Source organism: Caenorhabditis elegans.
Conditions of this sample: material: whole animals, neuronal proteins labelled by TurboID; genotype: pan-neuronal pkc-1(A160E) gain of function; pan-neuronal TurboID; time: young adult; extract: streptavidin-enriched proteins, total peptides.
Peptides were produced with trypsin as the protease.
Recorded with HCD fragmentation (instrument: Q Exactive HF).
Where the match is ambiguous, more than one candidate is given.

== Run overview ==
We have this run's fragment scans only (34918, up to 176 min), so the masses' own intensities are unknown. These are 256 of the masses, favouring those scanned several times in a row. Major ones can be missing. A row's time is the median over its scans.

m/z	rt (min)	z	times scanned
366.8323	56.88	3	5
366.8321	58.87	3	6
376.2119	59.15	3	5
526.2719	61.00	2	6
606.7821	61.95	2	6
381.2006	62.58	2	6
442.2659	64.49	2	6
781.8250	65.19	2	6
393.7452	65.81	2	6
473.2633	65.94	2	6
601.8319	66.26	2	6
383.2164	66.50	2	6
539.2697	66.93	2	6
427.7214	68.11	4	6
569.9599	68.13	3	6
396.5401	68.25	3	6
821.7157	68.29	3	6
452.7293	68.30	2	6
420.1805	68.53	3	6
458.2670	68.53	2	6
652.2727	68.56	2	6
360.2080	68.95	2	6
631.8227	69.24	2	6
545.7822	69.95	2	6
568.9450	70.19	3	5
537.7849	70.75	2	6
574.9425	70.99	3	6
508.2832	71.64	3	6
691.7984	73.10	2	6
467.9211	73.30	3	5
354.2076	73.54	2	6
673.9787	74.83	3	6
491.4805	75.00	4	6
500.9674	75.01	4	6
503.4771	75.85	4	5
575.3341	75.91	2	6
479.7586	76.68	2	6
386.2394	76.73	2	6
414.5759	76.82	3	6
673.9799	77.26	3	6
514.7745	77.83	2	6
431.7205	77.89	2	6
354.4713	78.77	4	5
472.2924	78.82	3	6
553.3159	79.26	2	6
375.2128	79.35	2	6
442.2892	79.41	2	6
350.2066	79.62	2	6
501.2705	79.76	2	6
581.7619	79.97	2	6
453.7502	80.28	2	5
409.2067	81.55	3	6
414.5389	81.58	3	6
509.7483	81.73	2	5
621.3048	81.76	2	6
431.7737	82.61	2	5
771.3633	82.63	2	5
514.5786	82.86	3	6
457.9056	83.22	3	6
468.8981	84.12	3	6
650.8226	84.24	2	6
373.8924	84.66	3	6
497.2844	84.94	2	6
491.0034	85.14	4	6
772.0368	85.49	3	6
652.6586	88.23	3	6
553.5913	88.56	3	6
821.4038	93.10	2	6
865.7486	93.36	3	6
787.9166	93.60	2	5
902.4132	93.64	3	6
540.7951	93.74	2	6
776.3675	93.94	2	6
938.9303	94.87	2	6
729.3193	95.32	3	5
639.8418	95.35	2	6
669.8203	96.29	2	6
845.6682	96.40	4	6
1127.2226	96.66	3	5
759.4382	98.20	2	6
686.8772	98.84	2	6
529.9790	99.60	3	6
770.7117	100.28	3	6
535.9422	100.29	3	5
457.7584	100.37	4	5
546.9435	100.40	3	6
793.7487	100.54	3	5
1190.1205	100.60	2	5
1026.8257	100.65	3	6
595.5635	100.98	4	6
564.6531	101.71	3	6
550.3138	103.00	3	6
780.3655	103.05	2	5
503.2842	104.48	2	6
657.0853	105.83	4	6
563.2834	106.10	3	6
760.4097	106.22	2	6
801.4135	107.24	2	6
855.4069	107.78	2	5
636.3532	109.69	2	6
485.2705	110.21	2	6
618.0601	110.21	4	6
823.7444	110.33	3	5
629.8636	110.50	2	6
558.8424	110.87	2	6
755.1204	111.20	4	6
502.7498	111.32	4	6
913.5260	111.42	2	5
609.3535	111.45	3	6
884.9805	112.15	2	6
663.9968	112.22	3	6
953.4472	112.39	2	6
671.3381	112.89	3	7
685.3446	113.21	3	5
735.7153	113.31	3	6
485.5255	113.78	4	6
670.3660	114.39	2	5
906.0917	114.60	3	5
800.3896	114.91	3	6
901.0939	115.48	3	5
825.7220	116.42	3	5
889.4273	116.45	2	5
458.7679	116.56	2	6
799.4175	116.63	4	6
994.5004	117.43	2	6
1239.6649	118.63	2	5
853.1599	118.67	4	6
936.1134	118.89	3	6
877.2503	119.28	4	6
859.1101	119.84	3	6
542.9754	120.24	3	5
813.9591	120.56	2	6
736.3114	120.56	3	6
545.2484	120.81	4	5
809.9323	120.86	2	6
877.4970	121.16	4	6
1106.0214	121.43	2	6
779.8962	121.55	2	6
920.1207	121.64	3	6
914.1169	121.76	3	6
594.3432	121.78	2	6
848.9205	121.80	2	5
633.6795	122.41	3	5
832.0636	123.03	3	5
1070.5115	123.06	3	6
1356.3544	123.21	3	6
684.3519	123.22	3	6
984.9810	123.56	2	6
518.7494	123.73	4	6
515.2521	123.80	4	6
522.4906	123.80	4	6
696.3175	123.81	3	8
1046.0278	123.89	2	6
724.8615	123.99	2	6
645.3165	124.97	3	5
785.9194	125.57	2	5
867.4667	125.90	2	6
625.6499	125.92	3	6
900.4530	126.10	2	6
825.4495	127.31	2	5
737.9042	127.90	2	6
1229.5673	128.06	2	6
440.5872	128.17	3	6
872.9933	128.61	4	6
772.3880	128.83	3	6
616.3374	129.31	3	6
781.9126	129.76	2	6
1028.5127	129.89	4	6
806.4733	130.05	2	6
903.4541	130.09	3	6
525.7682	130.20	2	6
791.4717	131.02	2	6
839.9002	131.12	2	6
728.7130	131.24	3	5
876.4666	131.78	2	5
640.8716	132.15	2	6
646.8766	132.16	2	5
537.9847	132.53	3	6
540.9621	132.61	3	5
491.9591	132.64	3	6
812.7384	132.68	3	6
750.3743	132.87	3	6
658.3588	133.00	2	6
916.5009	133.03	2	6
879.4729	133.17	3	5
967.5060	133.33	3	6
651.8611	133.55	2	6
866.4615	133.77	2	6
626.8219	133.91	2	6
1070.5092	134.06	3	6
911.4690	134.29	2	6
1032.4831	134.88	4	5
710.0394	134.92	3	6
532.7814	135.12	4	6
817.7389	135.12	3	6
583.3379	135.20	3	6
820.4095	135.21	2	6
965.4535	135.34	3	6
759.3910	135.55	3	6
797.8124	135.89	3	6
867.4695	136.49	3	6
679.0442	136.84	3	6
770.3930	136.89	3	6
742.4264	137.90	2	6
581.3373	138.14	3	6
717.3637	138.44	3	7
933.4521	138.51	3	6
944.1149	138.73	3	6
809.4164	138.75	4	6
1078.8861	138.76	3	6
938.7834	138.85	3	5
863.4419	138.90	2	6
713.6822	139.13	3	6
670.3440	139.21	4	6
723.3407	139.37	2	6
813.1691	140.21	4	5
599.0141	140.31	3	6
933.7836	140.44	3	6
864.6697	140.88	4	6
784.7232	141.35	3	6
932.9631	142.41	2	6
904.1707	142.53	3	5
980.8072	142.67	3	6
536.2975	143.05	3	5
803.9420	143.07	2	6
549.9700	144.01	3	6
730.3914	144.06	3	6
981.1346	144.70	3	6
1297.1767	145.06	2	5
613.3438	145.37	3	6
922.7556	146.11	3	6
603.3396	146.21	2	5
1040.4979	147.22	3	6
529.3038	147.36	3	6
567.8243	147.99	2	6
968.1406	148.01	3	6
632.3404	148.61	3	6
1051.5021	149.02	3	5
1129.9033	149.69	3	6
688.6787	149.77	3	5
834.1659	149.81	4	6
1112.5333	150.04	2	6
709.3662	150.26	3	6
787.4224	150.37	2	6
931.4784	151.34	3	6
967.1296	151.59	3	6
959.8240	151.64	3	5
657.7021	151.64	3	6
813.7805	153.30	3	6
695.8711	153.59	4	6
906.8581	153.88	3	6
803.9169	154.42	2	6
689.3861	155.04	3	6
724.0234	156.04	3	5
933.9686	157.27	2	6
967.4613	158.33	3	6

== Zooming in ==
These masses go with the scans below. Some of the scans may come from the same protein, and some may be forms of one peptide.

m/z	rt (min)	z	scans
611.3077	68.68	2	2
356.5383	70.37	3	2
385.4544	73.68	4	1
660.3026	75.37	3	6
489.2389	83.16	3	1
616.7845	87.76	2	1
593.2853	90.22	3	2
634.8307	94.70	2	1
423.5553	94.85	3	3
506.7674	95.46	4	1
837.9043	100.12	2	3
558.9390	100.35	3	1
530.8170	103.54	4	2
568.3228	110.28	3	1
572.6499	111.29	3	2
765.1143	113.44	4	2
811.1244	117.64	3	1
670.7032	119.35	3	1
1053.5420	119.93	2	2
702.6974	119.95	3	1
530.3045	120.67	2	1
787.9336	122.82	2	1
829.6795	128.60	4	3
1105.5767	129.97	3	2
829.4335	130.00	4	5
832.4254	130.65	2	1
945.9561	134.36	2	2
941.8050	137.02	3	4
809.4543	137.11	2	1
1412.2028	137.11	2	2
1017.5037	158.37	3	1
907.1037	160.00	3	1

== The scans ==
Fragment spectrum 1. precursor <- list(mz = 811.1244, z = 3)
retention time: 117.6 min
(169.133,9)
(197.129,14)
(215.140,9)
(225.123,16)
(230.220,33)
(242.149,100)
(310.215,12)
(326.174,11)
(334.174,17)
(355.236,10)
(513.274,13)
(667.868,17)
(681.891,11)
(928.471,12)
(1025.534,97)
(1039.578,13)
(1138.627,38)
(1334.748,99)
Best match: IQIETLQGTLPVLPSHSVETIR
Posterior probability: 90%
Source protein: Intermediate filament protein ifp-1 (ifp-1, Q09501)
Matched peaks:
mz,ion
242.149,b(2)
1334.748,y(12)
1025.534,y(9)
1138.627,y(10)
667.868,y(12)^2
225.123,b(2)-17
197.129,int. PV
513.274,y(9)^2
310.215,int. LPV
928.471,y(8)
355.236,b(3)
169.133,int. PV-28
215.140,int. TL

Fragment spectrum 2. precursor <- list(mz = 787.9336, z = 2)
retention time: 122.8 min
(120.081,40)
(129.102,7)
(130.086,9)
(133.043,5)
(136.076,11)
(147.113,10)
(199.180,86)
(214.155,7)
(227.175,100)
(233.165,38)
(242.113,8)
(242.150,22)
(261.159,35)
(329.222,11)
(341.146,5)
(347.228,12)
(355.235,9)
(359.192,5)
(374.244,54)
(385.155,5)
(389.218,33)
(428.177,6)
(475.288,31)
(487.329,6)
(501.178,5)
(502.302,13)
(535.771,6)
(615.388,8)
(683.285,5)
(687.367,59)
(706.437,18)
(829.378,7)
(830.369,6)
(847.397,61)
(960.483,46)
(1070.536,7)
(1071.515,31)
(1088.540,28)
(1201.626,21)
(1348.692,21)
Best match: IIFLQIC[Carbamidomethyl]PDGASIK
Posterior probability: 99%
Source protein: Actin-depolymerizing factor 1, isoforms a/b (F53E2.2, Q07750)
Matched peaks:
mz,ion
227.175,b(2)
199.180,a(2)
847.397,y(8)
687.367,y(7)
374.244,b(3)
960.483,y(9)
120.081,imm. F
233.165,int. IF-28
261.159,int. IF
389.218,int. FLQ
1071.515,y(10)-17
475.288,y(5)
1088.540,y(10)
242.150,int. LQ
1348.692,y(12)
1201.626,y(11)
502.302,int. IFLQ
347.228,y(3)
329.222,y(3)-18
147.113,y(1)
355.235,int. LQI
130.086,y(1)-17
615.388,b(5)
214.155,int. LQ-28
129.102,y(1)-18
1070.536,y(10)-18
487.329,b(4)
830.369,y(8)-17
428.177,int. PDGAS
535.771,y(10)-18^2
133.043,imm. C(cam)
341.146,int. PDGA

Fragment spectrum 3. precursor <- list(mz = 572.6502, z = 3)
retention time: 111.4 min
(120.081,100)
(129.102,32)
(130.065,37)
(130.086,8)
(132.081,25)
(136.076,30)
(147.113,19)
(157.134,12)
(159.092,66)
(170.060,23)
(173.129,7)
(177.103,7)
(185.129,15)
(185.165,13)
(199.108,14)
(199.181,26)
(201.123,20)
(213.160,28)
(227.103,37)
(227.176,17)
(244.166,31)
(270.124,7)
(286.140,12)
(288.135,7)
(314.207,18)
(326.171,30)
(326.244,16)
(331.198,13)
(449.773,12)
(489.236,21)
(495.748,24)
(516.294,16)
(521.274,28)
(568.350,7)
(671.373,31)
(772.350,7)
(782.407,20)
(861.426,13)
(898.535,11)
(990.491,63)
Best match: WTVLLIPDKEPYNK
Posterior probability: 90%
Source protein: Ubiquitin-conjugating enzyme E2 ubc-18 (ubc-18, Q21633)
Matched peaks:
mz,ion
159.092,imm. W
990.491,y(8)
129.102,y(1)-18
326.171,int. IPD
136.076,imm. Y
521.274,y(4)
495.748,y(8)^2
147.113,y(1)
314.207,int. TVL
326.244,int. VLL
130.086,y(1)-17
270.124,b(2)-18
288.135,b(2)

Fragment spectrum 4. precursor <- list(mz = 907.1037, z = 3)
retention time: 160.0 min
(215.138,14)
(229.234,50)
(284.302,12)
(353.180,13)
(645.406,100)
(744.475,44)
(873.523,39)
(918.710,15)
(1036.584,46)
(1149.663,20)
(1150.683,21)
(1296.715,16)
Best match: AC[Carbamidomethyl]VNNGIADFNSC[Carbamidomethyl]FLYEVPLLFR
Posterior probability: 90%
Source protein: Acetyl-CoA hydrolase (acer-1, Q18599)
Matched peaks:
mz,ion
645.406,y(5)
1036.584,y(8)
744.475,y(6)
873.523,y(7)
1149.663,y(9)
1296.715,y(10)

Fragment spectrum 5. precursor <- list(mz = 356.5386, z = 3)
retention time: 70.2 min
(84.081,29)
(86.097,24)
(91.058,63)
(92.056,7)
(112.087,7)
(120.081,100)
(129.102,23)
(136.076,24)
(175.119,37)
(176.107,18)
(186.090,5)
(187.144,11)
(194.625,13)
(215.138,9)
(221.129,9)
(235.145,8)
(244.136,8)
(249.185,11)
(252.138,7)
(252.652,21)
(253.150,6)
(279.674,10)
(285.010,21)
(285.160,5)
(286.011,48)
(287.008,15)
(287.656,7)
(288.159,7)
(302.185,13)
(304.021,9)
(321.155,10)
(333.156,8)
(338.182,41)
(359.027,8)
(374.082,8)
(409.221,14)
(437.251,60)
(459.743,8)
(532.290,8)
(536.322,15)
Best match: AKQGFVVYR
Posterior probability: 99%
Source protein: Large ribosomal subunit protein eL15 (rpl-15, P91374)
Matched peaks:
mz,ion
120.081,imm. F
437.251,y(3)
338.182,y(2)
175.119,y(1)
84.081,imm. K-17
136.076,imm. Y
536.322,y(4)
321.155,y(2)-17
532.290,b(5)
333.156,int. QGF
112.087,imm. R-17

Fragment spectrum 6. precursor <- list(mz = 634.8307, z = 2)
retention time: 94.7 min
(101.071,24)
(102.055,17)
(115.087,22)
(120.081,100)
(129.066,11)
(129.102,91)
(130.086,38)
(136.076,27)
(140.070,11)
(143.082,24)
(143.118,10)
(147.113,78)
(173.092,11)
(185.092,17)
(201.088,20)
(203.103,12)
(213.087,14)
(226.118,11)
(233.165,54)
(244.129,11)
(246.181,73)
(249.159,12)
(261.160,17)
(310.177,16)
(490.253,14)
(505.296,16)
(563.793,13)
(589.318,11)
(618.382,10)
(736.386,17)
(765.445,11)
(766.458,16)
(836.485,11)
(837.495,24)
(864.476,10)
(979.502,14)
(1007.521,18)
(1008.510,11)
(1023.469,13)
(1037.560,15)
Best match: AAFDKFVEDVK
Posterior probability: 99%
Source protein: Actin-depolymerizing factor 1, isoforms a/b (F53E2.2, Q07750)
Matched peaks:
mz,ion
120.081,imm. F
129.102,y(1)-18
147.113,y(1)
246.181,y(2)
130.086,y(1)-17
143.082,b(2)
115.087,a(2)
102.055,imm. E
736.386,y(6)
490.253,y(4)
979.502,y(8)
563.793,y(9)^2
1023.469,b(9)
244.129,int. DK
589.318,y(5)
864.476,y(7)
Probable second peptide in the scan: ETAEAFLGTTVK/2 at m/z 633.83, with y(5) 505.296, y(6) 618.382, y(7) 765.445, y(8) 836.485

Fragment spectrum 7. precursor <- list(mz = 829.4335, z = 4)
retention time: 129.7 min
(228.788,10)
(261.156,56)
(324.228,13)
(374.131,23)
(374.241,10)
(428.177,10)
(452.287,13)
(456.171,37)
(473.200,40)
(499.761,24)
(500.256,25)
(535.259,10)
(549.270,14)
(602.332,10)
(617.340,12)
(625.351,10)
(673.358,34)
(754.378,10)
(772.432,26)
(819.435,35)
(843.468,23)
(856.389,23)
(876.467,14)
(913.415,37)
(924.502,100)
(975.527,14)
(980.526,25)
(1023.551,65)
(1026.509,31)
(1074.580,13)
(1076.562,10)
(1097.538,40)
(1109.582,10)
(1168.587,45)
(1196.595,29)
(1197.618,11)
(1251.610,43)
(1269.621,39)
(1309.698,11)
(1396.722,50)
Best match: SGDNVFVHGIAATPTPLLQSLSEHAVANNLNK
Posterior probability: 99%
Source protein: Acetyl-CoA hydrolase (acer-1, Q18599)
Matched peaks:
mz,ion
924.502,y(17)^2
1023.551,y(19)^2
261.156,y(2)
1396.722,y(13)
1168.587,b(12)
1251.610,b(13)-18
473.200,b(5)
1097.538,b(11)
1269.621,b(13)
456.171,b(5)-17
913.415,b(9)
819.435,y(15)^2
673.358,y(6)
1026.509,b(10)
1196.595,y(11)
772.432,y(7)
980.526,y(9)
374.131,b(4)
856.389,b(8)
843.468,y(8)
549.270,b(11)^2
452.287,int. PLLQ
324.228,int. PLL
1309.698,y(12)
602.332,y(5)
374.241,y(3)
1109.582,y(10)
754.378,y(14)-17^2
1076.562,y(31)^3

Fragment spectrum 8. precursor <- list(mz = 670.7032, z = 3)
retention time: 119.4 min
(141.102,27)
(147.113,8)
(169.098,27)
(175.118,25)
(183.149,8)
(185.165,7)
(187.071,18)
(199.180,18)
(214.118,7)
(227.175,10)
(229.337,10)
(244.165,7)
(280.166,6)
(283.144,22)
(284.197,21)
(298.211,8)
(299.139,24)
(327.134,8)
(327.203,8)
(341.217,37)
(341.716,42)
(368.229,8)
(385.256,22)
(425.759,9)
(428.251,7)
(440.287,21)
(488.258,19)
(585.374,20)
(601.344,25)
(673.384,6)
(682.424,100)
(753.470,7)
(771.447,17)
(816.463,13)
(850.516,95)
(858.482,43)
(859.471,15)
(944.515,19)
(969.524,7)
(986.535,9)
Best match: LLAAAIGADDIQSGLLNQAR
Posterior probability: 90%
Source protein: Probable exosome complex exonuclease RRP44 (dis-3, Q17632)
Matched peaks:
mz,ion
858.482,y(8)
341.217,int. LLN
601.344,y(5)
175.118,y(1)
440.287,b(5)
284.197,int. GLL
488.258,y(4)
199.180,a(2)
771.447,y(7)
227.175,b(2)
986.535,y(9)
327.203,int. LAAA
298.211,b(3)
969.524,y(9)-17
214.118,int. AAA
Probable second peptide in the scan: YFEEQYGELPAPSLPLR/3 at m/z 670.34, with y(3) 385.256, y(5) 585.374, y(6) 682.424, y(8) 850.516

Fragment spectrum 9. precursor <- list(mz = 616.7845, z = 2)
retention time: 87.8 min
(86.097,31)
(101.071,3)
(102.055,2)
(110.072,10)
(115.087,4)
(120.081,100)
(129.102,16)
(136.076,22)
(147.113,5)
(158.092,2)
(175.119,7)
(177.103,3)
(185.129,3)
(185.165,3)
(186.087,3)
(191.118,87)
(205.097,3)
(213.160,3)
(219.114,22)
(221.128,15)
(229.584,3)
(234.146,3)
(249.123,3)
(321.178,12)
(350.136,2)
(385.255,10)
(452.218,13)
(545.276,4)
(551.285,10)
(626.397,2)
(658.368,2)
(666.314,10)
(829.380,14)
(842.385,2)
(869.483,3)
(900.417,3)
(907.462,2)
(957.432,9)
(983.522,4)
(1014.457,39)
Best match: AFGGAYDVMSSK
Posterior probability: 99%
Source protein: Propionyl-CoA carboxylase beta chain, mitochondrial (pccb-1, Q20676)
Matched peaks:
mz,ion
120.081,imm. F
191.118,a(2)
1014.457,y(10)
136.076,imm. Y
219.114,b(2)
129.102,y(1)-18
829.380,y(7)
452.218,y(4)
321.178,y(3)
666.314,y(6)
551.285,y(5)
957.432,y(9)
147.113,y(1)
234.146,y(2)
186.087,int. GGA
205.097,int. FG
177.103,int. FG-28
900.417,y(8)
350.136,int. AYD

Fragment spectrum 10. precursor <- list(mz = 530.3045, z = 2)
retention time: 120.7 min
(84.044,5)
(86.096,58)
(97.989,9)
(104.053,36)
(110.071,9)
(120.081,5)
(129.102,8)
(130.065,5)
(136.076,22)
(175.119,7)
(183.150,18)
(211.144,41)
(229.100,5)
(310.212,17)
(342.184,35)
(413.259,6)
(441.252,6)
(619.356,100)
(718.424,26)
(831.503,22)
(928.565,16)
Best match: MPLVPSFLR
Posterior probability: 99%
Source protein: Intramembrane protease 2 (imp-2, P49049)
Matched peaks:
mz,ion
619.356,y(5)
86.096,imm. L/I
211.144,int. PL
104.053,imm. M
342.184,b(3)
718.424,y(6)
831.503,y(7)
183.150,int. PL-28
310.212,int. PLV
928.565,y(8)
175.119,y(1)
441.252,b(4)
413.259,a(4)
229.100,b(2)
120.081,imm. F

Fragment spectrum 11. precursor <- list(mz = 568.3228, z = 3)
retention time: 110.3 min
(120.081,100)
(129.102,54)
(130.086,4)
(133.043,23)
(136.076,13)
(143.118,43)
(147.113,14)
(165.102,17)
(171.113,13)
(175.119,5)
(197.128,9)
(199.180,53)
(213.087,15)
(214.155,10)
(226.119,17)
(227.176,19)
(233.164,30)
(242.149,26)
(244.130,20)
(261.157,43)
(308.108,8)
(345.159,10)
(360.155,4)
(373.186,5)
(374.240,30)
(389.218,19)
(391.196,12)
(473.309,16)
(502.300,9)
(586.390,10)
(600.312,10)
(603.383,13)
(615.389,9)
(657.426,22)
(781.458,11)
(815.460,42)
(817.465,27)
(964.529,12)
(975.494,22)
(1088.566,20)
Compared with scan 2, this peptide measures about 128.09 Da heavier. Recurring here: scan 2's b(2), b(3), b(5) and y(1). Shifted by that mass: that scan's y(5) to 603.383 (y(6) here), y(7) to 815.460 (y(8) here), y(8) to 975.494 (y(9) here), y(9) to 1088.566 (y(10) here).
Best match: IIFLQIC[Carbamidomethyl]PDGASIKK
Posterior probability: 99%
Source protein: Actin-depolymerizing factor 1, isoforms a/b (F53E2.2, Q07750)
Matched peaks:
mz,ion
120.081,imm. F
129.102,y(1)-18
199.180,a(2)
261.157,int. IF
815.460,y(8)
374.240,b(3)
233.164,int. IF-28
242.149,int. LQ
133.043,imm. C(cam)
975.494,y(9)
1088.566,y(10)
389.218,int. FLQ
227.176,b(2)
213.087,int. PD
147.113,y(1)
603.383,y(6)
214.155,int. LQ-28
600.312,y(11)-17^2
615.389,b(5)
502.300,int. IFLQ
130.086,y(1)-17

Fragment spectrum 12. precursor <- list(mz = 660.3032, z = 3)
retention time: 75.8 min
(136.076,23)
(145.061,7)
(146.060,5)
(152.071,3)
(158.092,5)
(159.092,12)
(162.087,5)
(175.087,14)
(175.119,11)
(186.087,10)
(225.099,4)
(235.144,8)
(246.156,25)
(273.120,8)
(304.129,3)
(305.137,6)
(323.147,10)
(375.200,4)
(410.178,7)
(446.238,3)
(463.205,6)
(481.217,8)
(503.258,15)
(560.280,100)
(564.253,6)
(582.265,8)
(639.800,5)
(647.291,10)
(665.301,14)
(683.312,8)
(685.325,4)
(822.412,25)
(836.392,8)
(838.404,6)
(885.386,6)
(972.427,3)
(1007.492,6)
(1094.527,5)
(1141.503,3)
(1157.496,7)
Best match: no peptide assigned

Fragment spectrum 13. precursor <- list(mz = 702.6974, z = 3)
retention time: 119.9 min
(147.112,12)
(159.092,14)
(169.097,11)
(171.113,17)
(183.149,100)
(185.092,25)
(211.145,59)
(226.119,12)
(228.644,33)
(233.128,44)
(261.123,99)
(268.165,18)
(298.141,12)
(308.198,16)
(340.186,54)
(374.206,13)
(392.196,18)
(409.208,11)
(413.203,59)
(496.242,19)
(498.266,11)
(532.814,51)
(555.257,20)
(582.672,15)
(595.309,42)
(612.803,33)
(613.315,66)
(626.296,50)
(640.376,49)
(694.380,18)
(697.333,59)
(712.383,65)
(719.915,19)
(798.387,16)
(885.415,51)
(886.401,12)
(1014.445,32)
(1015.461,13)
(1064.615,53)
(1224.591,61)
Best match: AVPSLDTVVPLESTAAYNMK
Posterior probability: 99%
Source protein: Propionyl-CoA carboxylase beta chain, mitochondrial (pccb-1, Q20676)
Matched peaks:
mz,ion
261.123,y(2)-17
613.315,int. PSLDTV
1224.591,y(11)
413.203,int. PSLD
697.333,y(6)
340.186,int. PLE
885.415,y(8)
626.296,y(5)
612.803,y(11)^2
1014.445,y(9)
555.257,y(4)
268.165,b(3)
392.196,y(3)
171.113,b(2)
798.387,y(7)
147.112,y(1)

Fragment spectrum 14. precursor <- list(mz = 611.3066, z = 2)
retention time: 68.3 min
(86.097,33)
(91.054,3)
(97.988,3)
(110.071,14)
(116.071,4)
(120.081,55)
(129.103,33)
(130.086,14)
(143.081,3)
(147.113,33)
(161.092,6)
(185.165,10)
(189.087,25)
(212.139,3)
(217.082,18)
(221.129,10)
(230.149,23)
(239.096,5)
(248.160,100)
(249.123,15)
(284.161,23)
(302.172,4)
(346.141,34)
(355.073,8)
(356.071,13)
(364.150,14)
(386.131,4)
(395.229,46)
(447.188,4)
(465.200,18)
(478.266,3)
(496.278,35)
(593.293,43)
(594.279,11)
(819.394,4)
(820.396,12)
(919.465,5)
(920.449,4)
Best match: no reliable match

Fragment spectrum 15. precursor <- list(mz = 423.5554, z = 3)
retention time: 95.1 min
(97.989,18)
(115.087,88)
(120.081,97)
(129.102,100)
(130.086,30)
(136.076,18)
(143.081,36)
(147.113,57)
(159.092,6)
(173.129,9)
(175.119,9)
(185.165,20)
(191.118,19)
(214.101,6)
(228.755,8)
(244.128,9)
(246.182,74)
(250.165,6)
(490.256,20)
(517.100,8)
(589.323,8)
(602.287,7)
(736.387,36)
The same neutral mass as scan 6, at another charge and at about the same time. Shared peaks include scan 6's b(2), y(1), y(2), y(4), y(5) and y(6).
Best match: AAFDKFVEDVK
Posterior probability: 99%
Source protein: Actin-depolymerizing factor 1, isoforms a/b (F53E2.2, Q07750)
Matched peaks:
mz,ion
129.102,y(1)-18
120.081,imm. F
115.087,a(2)
246.182,y(2)
147.113,y(1)
736.387,y(6)
143.081,b(2)
130.086,y(1)-17
490.256,y(4)
244.128,int. DK
589.323,y(5)

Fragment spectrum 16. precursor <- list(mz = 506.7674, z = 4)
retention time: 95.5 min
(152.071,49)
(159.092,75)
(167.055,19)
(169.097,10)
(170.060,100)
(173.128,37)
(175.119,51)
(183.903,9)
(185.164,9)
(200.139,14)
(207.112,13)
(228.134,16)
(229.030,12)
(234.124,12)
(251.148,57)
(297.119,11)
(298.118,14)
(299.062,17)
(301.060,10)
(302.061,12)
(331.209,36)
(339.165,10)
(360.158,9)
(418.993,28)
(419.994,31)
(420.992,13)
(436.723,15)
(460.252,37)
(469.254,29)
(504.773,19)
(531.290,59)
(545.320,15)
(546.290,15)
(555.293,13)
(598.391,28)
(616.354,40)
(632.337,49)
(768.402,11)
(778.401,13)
Best match: LHHLHLEGATPWTAEGVR
Posterior probability: 99%
Source protein: Acetyl-CoA hydrolase (acer-1, Q18599)
Matched peaks:
mz,ion
159.092,imm. W
531.290,y(5)
251.148,b(2)
175.119,y(1)
632.337,y(6)
460.252,y(4)
331.209,y(3)
469.254,b(8)^2
504.773,b(9)^2
546.290,y(15)^3
555.293,b(10)^2

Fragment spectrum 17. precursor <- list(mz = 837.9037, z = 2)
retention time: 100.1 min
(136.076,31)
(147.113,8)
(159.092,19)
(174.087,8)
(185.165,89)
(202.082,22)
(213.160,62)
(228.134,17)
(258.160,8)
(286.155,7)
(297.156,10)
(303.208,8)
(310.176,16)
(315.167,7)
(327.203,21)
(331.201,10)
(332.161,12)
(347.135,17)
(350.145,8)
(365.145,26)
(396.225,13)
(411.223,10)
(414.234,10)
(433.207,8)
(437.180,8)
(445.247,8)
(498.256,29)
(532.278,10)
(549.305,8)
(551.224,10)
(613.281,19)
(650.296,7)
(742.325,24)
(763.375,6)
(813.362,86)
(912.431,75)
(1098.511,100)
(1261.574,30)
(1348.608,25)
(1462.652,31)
Best match: VLNSYWVAEDSTYK
Posterior probability: 99%
Source protein: Large ribosomal subunit protein eL15 (rpl-15, P91374)
Matched peaks:
mz,ion
1098.511,y(9)
185.165,a(2)
813.362,y(7)
912.431,y(8)
213.160,b(2)
1462.652,y(12)
136.076,imm. Y
1261.574,y(10)
498.256,y(4)
365.145,int. NSY
1348.608,y(11)
742.325,y(6)
202.082,int. NS
327.203,b(3)
159.092,imm. W
613.281,y(5)
228.134,int. LN
347.135,int. NSY-18
310.176,y(2)
396.225,b(4)-18
411.223,y(3)
414.234,b(4)
297.156,int. LNS-18
551.224,int. NSYW
147.113,y(1)
174.087,int. NS-28
437.180,int. SYW
258.160,int. WV-28
315.167,int. LNS
286.155,int. WV
763.375,b(6)

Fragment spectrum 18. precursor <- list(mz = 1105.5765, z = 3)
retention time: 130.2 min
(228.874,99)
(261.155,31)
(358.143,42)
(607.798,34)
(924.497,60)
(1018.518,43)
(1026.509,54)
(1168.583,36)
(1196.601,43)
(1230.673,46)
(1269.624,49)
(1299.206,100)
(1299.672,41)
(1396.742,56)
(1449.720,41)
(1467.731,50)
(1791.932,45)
The same neutral mass as scan 7, in a different charge state and at about the same time. Recurring here: that scan's b(10), b(12), b(13), y(2), y(11), y(13) and y(17)^2.
Best match: SGDNVFVHGIAATPTPLLQSLSEHAVANNLNK
Posterior probability: 60%
Source protein: Acetyl-CoA hydrolase (acer-1, Q18599), if the peptide is right
Matched peaks:
mz,ion
924.497,y(17)^2
1396.742,y(13)
1026.509,b(10)
1467.731,b(15)
1269.624,b(13)
1196.601,y(11)
1449.720,b(15)-18
1168.583,b(12)
261.155,y(2)

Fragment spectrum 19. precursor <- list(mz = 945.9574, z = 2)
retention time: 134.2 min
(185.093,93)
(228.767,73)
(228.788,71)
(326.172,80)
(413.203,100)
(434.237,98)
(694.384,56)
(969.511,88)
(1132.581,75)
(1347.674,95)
Best match: SPLDMSQYQFLFGTTR
Posterior probability: 90%
Source protein: Choline/carnitine acyltransferase domain-containing protein (B0395.3, Q17499)
Matched peaks:
mz,ion
413.203,b(4)
434.237,y(4)
1347.674,y(11)
185.093,b(2)
969.511,y(8)
326.172,int. PLD
1132.581,y(9)
694.384,y(6)

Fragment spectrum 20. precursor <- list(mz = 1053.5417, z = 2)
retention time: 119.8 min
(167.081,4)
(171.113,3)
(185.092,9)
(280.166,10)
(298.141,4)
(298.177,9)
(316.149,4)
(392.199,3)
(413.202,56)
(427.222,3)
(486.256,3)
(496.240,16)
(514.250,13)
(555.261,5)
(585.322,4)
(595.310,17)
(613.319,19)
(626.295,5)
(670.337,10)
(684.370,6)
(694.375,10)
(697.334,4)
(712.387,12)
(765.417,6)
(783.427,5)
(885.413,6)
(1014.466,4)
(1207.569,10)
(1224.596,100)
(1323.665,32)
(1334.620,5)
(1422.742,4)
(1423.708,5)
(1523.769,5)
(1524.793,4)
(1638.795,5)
The same neutral mass as scan 13, at another charge and at about the same time. The peaks in common include scan 13's b(2), y(3), y(4), y(5), y(6), y(8), y(9) and y(11).
Best match: AVPSLDTVVPLESTAAYNMK
Posterior probability: 99%
Source protein: Propionyl-CoA carboxylase beta chain, mitochondrial (pccb-1, Q20676)
Matched peaks:
mz,ion
1224.596,y(11)
413.202,int. PSLD
1323.665,y(12)
613.319,int. PSLDTV
514.250,int. PSLDT
1207.569,y(11)-17
280.166,int. PSL-18
185.092,int. PS
298.177,int. PSL
885.413,y(8)
765.417,b(8)-18
1638.795,y(15)
626.295,y(5)
1523.769,y(14)
555.261,y(4)
783.427,b(8)
1422.742,y(13)
697.334,y(6)
298.141,int. SLD-18
1014.466,y(9)
167.081,int. PS-18
316.149,int. SLD
392.199,y(3)
427.222,int. PLES
171.113,b(2)

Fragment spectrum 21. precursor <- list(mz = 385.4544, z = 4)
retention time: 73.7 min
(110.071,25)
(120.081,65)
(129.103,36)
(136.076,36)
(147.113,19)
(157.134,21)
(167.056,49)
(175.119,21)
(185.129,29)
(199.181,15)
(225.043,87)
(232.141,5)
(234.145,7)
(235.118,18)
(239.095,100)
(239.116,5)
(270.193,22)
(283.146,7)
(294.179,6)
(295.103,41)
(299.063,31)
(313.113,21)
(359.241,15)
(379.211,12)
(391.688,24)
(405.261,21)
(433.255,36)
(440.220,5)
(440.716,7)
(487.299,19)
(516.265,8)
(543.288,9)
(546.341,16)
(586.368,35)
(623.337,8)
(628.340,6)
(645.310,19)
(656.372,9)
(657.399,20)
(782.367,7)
Best match: RLYLNPHEHFGR
Posterior probability: 99%
Source protein: ATP synthase subunit e, mitochondrial (CELE_F44E5.1, Q9XU97)
Matched peaks:
mz,ion
120.081,imm. F
433.255,b(3)
136.076,imm. Y
110.071,imm. H
391.688,y(6)^2
270.193,b(2)
175.119,y(1)
405.261,a(3)
645.310,y(5)
546.341,b(4)
379.211,y(3)
516.265,y(4)
782.367,y(6)
232.141,y(2)
440.220,y(7)^2

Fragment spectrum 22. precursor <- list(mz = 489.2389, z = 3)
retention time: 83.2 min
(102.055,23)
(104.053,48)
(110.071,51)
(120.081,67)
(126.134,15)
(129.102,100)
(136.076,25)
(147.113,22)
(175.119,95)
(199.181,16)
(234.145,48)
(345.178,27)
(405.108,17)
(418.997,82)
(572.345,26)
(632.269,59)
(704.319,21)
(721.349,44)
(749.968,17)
Best match: KVC[Carbamidomethyl]EDLNMLESK
Posterior probability: 90%
Source protein: Propionyl-CoA carboxylase beta chain, mitochondrial (pccb-1, Q20676)
Matched peaks:
mz,ion
129.102,y(1)-18
632.269,b(5)
234.145,y(2)
104.053,imm. M
721.349,y(6)
345.178,y(3)-18
102.055,imm. E
147.113,y(1)
704.319,y(6)-17
405.108,int. C[Carbamidomethyl]ED

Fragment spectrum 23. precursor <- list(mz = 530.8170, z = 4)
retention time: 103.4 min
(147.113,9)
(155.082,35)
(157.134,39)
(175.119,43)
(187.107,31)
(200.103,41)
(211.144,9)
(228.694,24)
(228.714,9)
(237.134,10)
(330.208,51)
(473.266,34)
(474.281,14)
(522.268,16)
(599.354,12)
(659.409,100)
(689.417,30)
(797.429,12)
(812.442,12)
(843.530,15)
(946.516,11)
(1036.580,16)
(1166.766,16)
Best match: GAAIGNDGLGKPIIALPSISKK
Posterior probability: 60%
Source protein: Acetyl-CoA hydrolase (acer-1, Q18599), if the peptide is right
Matched peaks:
mz,ion
659.409,y(6)
330.208,y(6)^2
200.103,b(3)
843.530,y(8)
147.113,y(1)

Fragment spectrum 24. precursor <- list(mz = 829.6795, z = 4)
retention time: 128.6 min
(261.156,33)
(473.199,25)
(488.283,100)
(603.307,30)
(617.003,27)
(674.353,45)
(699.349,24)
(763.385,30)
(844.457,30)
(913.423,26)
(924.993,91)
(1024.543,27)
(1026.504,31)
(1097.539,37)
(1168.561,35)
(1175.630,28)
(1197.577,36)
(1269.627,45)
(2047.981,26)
Compared with scan 7, the neutral mass is about 0.98 Da heavier. Recurring here: that scan's b(5), b(9), b(10), b(11), b(13) and y(2). Shifted by that mass, divided by the ion's charge: scan 7's y(5) to 603.307, y(6) to 674.353, y(8) to 844.457, y(11) to 1197.577, y(17)^2 to 924.993.
Best match: SGDNVFVHGIAATPTPLLQSLSEHAVAN[Deamidated]NLNK
Posterior probability: 80%
Other candidates: SGDNVFVHGIAATPTPLLQSLSEHAVANN[Deamidated]LNK (5%)
The fragments leave the site open.
Source protein: Acetyl-CoA hydrolase (acer-1, Q18599)
Matched peaks (top candidate):
mz,ion
488.283,y(4)
924.993,y(17)^2
1269.627,b(13)
674.353,y(6)
1097.539,b(11)
1197.577,y(11)
1168.561,b(12)
261.156,y(2)
1026.504,b(10)
763.385,y(14)^2
603.307,y(5)
844.457,y(8)
617.003,y(17)^3
913.423,b(9)
473.199,b(5)
699.349,y(13)^2

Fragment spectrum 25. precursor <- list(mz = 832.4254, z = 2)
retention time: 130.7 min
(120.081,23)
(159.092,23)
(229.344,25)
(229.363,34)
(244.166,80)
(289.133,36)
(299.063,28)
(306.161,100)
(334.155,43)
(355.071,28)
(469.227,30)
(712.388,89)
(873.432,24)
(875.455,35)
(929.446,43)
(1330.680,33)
Best match: WFIENVYPELEPK
Posterior probability: 90%
Source protein: Probable N-acetylgalactosaminyltransferase 8 (gly-8, O45293)
Matched peaks:
mz,ion
306.161,a(2)
712.388,y(6)
244.166,y(2)
334.155,b(2)
875.455,y(7)
1330.680,y(11)
469.227,int. PELE
120.081,imm. F
159.092,imm. W

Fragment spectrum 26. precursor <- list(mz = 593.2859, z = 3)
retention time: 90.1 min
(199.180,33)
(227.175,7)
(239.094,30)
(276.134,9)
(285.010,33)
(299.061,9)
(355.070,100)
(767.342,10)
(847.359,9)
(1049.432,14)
Best match: ILQFQVSDESEMSHK
Posterior probability: 60%
Source protein: Actin-depolymerizing factor 1, isoforms a/b (F53E2.2, Q07750), if the peptide is right
Matched peaks:
mz,ion
199.180,a(2)
1049.432,y(9)
767.342,y(13)-18^2
847.359,y(7)
227.175,b(2)

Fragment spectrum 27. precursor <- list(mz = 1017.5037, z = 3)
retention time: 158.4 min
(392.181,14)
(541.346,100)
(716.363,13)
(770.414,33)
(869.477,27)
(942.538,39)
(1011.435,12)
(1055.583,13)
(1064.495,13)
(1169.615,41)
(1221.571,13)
Best match: LYDYLNDNPLIEFGDVNWVNDPAVVR
Posterior probability: 90%
Source protein: Acetyl-CoA hydrolase (acer-1, Q18599)
Matched peaks:
mz,ion
541.346,y(5)
1169.615,y(10)
770.414,y(7)
869.477,y(8)
392.181,b(3)
1055.583,y(9)
1221.571,b(10)
1011.435,b(8)

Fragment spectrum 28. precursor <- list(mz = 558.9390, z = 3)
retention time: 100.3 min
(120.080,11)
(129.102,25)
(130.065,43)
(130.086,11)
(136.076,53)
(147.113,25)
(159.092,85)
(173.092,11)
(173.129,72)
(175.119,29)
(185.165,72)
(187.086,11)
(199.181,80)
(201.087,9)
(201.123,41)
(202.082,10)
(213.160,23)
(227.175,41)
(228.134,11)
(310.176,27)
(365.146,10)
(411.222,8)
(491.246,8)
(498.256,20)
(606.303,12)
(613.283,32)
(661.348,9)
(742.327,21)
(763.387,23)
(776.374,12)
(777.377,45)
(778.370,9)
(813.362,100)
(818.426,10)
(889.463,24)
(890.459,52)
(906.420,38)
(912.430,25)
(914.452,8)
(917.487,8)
The same neutral mass as scan 17, at another charge and at about the same time. Shared peaks include that scan's y(1), y(2), y(3), y(4), y(5), y(6), y(7) and y(8).
Best match: VLNSYWVAEDSTYK
Posterior probability: 99%
Source protein: Large ribosomal subunit protein eL15 (rpl-15, P91374)
Matched peaks:
mz,ion
813.362,y(7)
159.092,imm. W
185.165,a(2)
136.076,imm. Y
613.283,y(5)
310.176,y(2)
129.102,y(1)-18
147.113,y(1)
912.430,y(8)
213.160,b(2)
742.327,y(6)
498.256,y(4)
130.086,y(1)-17
173.092,int. AE-28
228.134,int. LN
365.146,int. NSY
202.082,int. NS
201.087,int. AE
411.222,y(3)

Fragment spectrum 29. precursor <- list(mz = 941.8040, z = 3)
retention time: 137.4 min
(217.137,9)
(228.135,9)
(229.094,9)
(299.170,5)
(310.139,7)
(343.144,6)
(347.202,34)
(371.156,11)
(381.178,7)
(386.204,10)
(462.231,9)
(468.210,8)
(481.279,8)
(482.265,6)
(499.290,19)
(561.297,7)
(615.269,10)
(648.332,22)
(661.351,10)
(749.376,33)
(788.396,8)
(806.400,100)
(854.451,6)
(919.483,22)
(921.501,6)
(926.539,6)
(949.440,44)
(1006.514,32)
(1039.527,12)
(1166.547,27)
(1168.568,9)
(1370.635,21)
Best match: LNASLIQVSPPDAFGFC[Carbamidomethyl]SLGTSVDTAR
Posterior probability: 99%
Source protein: Acetyl-CoA hydrolase (acer-1, Q18599)
Matched peaks:
mz,ion
806.400,y(8)
949.440,y(18)^2
347.202,y(3)
749.376,y(7)
1006.514,y(10)
1166.547,y(11)
919.483,y(9)
648.332,y(6)
1370.635,y(13)
499.290,b(5)
386.204,b(4)
228.135,b(2)
462.231,y(4)
481.279,b(5)-18
788.396,y(8)-18
381.178,int. PPDA
561.297,y(5)
310.139,int. PPD
926.539,b(9)
482.265,b(5)-17
299.170,b(3)

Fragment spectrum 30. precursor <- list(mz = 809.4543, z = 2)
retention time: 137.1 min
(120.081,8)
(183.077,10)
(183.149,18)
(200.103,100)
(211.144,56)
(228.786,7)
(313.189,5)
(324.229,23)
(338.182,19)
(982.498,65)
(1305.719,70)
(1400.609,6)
Best match: AQIPIIPVVFSDYR
Posterior probability: 90%
Source protein: Putative 1-acyl-sn-glycerol-3-phosphate acyltransferase acl-2 (acl-2, Q22267)
Matched peaks:
mz,ion
200.103,b(2)
1305.719,y(11)
982.498,y(8)
211.144,int. IP
324.229,int. IPI
338.182,y(2)
183.149,int. IP-28
183.077,b(2)-17
120.081,imm. F
313.189,b(3)

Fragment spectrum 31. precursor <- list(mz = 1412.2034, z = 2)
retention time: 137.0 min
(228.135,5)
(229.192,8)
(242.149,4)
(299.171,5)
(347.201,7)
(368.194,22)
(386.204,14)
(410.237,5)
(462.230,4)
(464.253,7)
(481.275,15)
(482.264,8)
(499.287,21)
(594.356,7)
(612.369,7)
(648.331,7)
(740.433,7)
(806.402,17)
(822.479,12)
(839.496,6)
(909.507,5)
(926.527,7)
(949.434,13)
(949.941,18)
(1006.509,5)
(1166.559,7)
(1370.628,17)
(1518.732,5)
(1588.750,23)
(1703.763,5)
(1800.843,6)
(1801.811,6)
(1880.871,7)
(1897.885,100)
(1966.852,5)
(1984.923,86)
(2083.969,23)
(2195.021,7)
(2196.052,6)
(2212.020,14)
Same neutral mass as scan 29, in a different charge state and at about the same time. The peaks in common include that scan's y(3), y(4), y(6), y(8), y(10), y(11), y(13) and y(18)^2.
Best match: LNASLIQVSPPDAFGFC[Carbamidomethyl]SLGTSVDTAR
Posterior probability: 99%
Source protein: Acetyl-CoA hydrolase (acer-1, Q18599)
Matched peaks:
mz,ion
1897.885,y(18)
1984.923,y(19)
1588.750,y(15)
2083.969,y(20)
368.194,b(4)-18
499.287,b(5)
949.941,y(18)^2 iso1
1370.628,y(13)
806.402,y(8)
481.275,b(5)-18
386.204,b(4)
2212.020,y(21)
949.434,y(18)^2
822.479,b(8)-17
482.264,b(5)-17
926.527,b(9)
2195.021,y(21)-17
740.433,b(7)
612.369,b(6)
1880.871,y(18)-17
1166.559,y(11)
594.356,b(6)-18
347.201,y(3)
648.331,y(6)
1800.843,y(17)
839.496,b(8)
299.171,b(3)
1006.509,y(10)
228.135,b(2)
909.507,b(9)-17
1703.763,y(16)
242.149,int. IQ
462.230,y(4)

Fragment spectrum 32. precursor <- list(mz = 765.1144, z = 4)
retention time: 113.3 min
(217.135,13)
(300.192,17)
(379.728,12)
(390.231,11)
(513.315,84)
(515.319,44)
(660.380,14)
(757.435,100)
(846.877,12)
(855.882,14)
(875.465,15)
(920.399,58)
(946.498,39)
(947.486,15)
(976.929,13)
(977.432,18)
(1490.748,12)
Best match: NDKEHAVQHEEEYTELFSNPFPAAVR
Posterior probability: 60%
Source protein: Propionyl-CoA carboxylase beta chain, mitochondrial (pccb-1, Q20676), if the peptide is right
Matched peaks:
mz,ion
757.435,y(7)
513.315,y(5)
920.399,b(15)^2
977.432,b(16)^2 iso1
660.380,y(6)
855.882,b(14)^2
976.929,b(16)^2
846.877,b(14)-18^2

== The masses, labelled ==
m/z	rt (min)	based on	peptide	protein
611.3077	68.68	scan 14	unassigned	-
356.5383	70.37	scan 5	AKQGFVVYR	rpl-15
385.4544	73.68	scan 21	RLYLNPHEHFGR	ATP synthase subunit e, mitochondrial (Q9XU97)
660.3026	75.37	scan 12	unassigned	-
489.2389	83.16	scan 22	KVC[Carbamidomethyl]EDLNMLESK	pccb-1
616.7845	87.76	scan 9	AFGGAYDVMSSK	pccb-1
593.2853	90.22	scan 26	ILQFQVSDESEMSHK (uncertain)	F53E2.2, if the peptide is right
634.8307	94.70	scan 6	AAFDKFVEDVK	F53E2.2
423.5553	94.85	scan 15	AAFDKFVEDVK	F53E2.2
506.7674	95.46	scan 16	LHHLHLEGATPWTAEGVR	acer-1
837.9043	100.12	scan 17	VLNSYWVAEDSTYK	rpl-15
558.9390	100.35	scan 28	VLNSYWVAEDSTYK	rpl-15
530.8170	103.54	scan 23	GAAIGNDGLGKPIIALPSISKK (uncertain)	acer-1, if the peptide is right
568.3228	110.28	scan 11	IIFLQIC[Carbamidomethyl]PDGASIKK	F53E2.2
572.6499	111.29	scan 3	WTVLLIPDKEPYNK	ubc-18
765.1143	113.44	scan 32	NDKEHAVQHEEEYTELFSNPFPAAVR (uncertain)	pccb-1, if the peptide is right
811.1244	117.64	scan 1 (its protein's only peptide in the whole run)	IQIETLQGTLPVLPSHSVETIR	ifp-1 (rests on one peptide)
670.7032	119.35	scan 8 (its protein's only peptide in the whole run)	LLAAAIGADDIQSGLLNQAR	dis-3 (rests on one peptide)
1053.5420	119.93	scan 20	AVPSLDTVVPLESTAAYNMK	pccb-1
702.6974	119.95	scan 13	AVPSLDTVVPLESTAAYNMK	pccb-1
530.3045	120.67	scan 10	MPLVPSFLR	imp-2
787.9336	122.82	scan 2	IIFLQIC[Carbamidomethyl]PDGASIK	F53E2.2
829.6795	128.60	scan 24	SGDNVFVHGIAATPTPLLQSLSEHAVAN[Deamidated]NLNK (site uncertain)	acer-1
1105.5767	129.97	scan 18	SGDNVFVHGIAATPTPLLQSLSEHAVANNLNK (uncertain)	acer-1, if the peptide is right
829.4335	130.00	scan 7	SGDNVFVHGIAATPTPLLQSLSEHAVANNLNK	acer-1
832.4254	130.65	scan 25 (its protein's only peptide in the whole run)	WFIENVYPELEPK	gly-8 (rests on one peptide)
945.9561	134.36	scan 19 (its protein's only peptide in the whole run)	SPLDMSQYQFLFGTTR	Choline/carnitine acyltransferase domain-containing protein (Q17499) (rests on one peptide)
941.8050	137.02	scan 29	LNASLIQVSPPDAFGFC[Carbamidomethyl]SLGTSVDTAR	acer-1
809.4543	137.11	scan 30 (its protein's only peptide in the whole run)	AQIPIIPVVFSDYR	acl-2 (rests on one peptide)
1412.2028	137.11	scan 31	LNASLIQVSPPDAFGFC[Carbamidomethyl]SLGTSVDTAR	acer-1
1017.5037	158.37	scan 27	LYDYLNDNPLIEFGDVNWVNDPAVVR	acer-1
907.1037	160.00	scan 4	AC[Carbamidomethyl]VNNGIADFNSC[Carbamidomethyl]FLYEVPLLFR	acer-1

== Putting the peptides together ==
- Scans 2, 6, 11 and 15: 3 peptides of Actin-depolymerizing factor 1, isoforms a/b (F53E2.2, Q07750). These scans cover residues 61-71 and 104-118 of its 212 residues. Scan 26 may belong here too.
- Scans 4, 7, 16, 24, 27, 29 and 31: 5 peptides of Acetyl-CoA hydrolase (acer-1, Q18599). These scans cover residues 52-83, 86-103, 119-141, 147-173 and 310-335 of its 471 residues. Scans 18 and 23 may belong here too.
- Scans 5, 17 and 28: 2 peptides of Large ribosomal subunit protein eL15 (rpl-15, P91374). These scans cover residues 55-63 and 115-128 of its 204 residues.
- Scans 9, 13, 20 and 22: 3 peptides of Propionyl-CoA carboxylase beta chain, mitochondrial (pccb-1, Q20676). These scans cover residues 294-313, 430-441 and 511-522 of its 536 residues. Scan 32 may belong here too.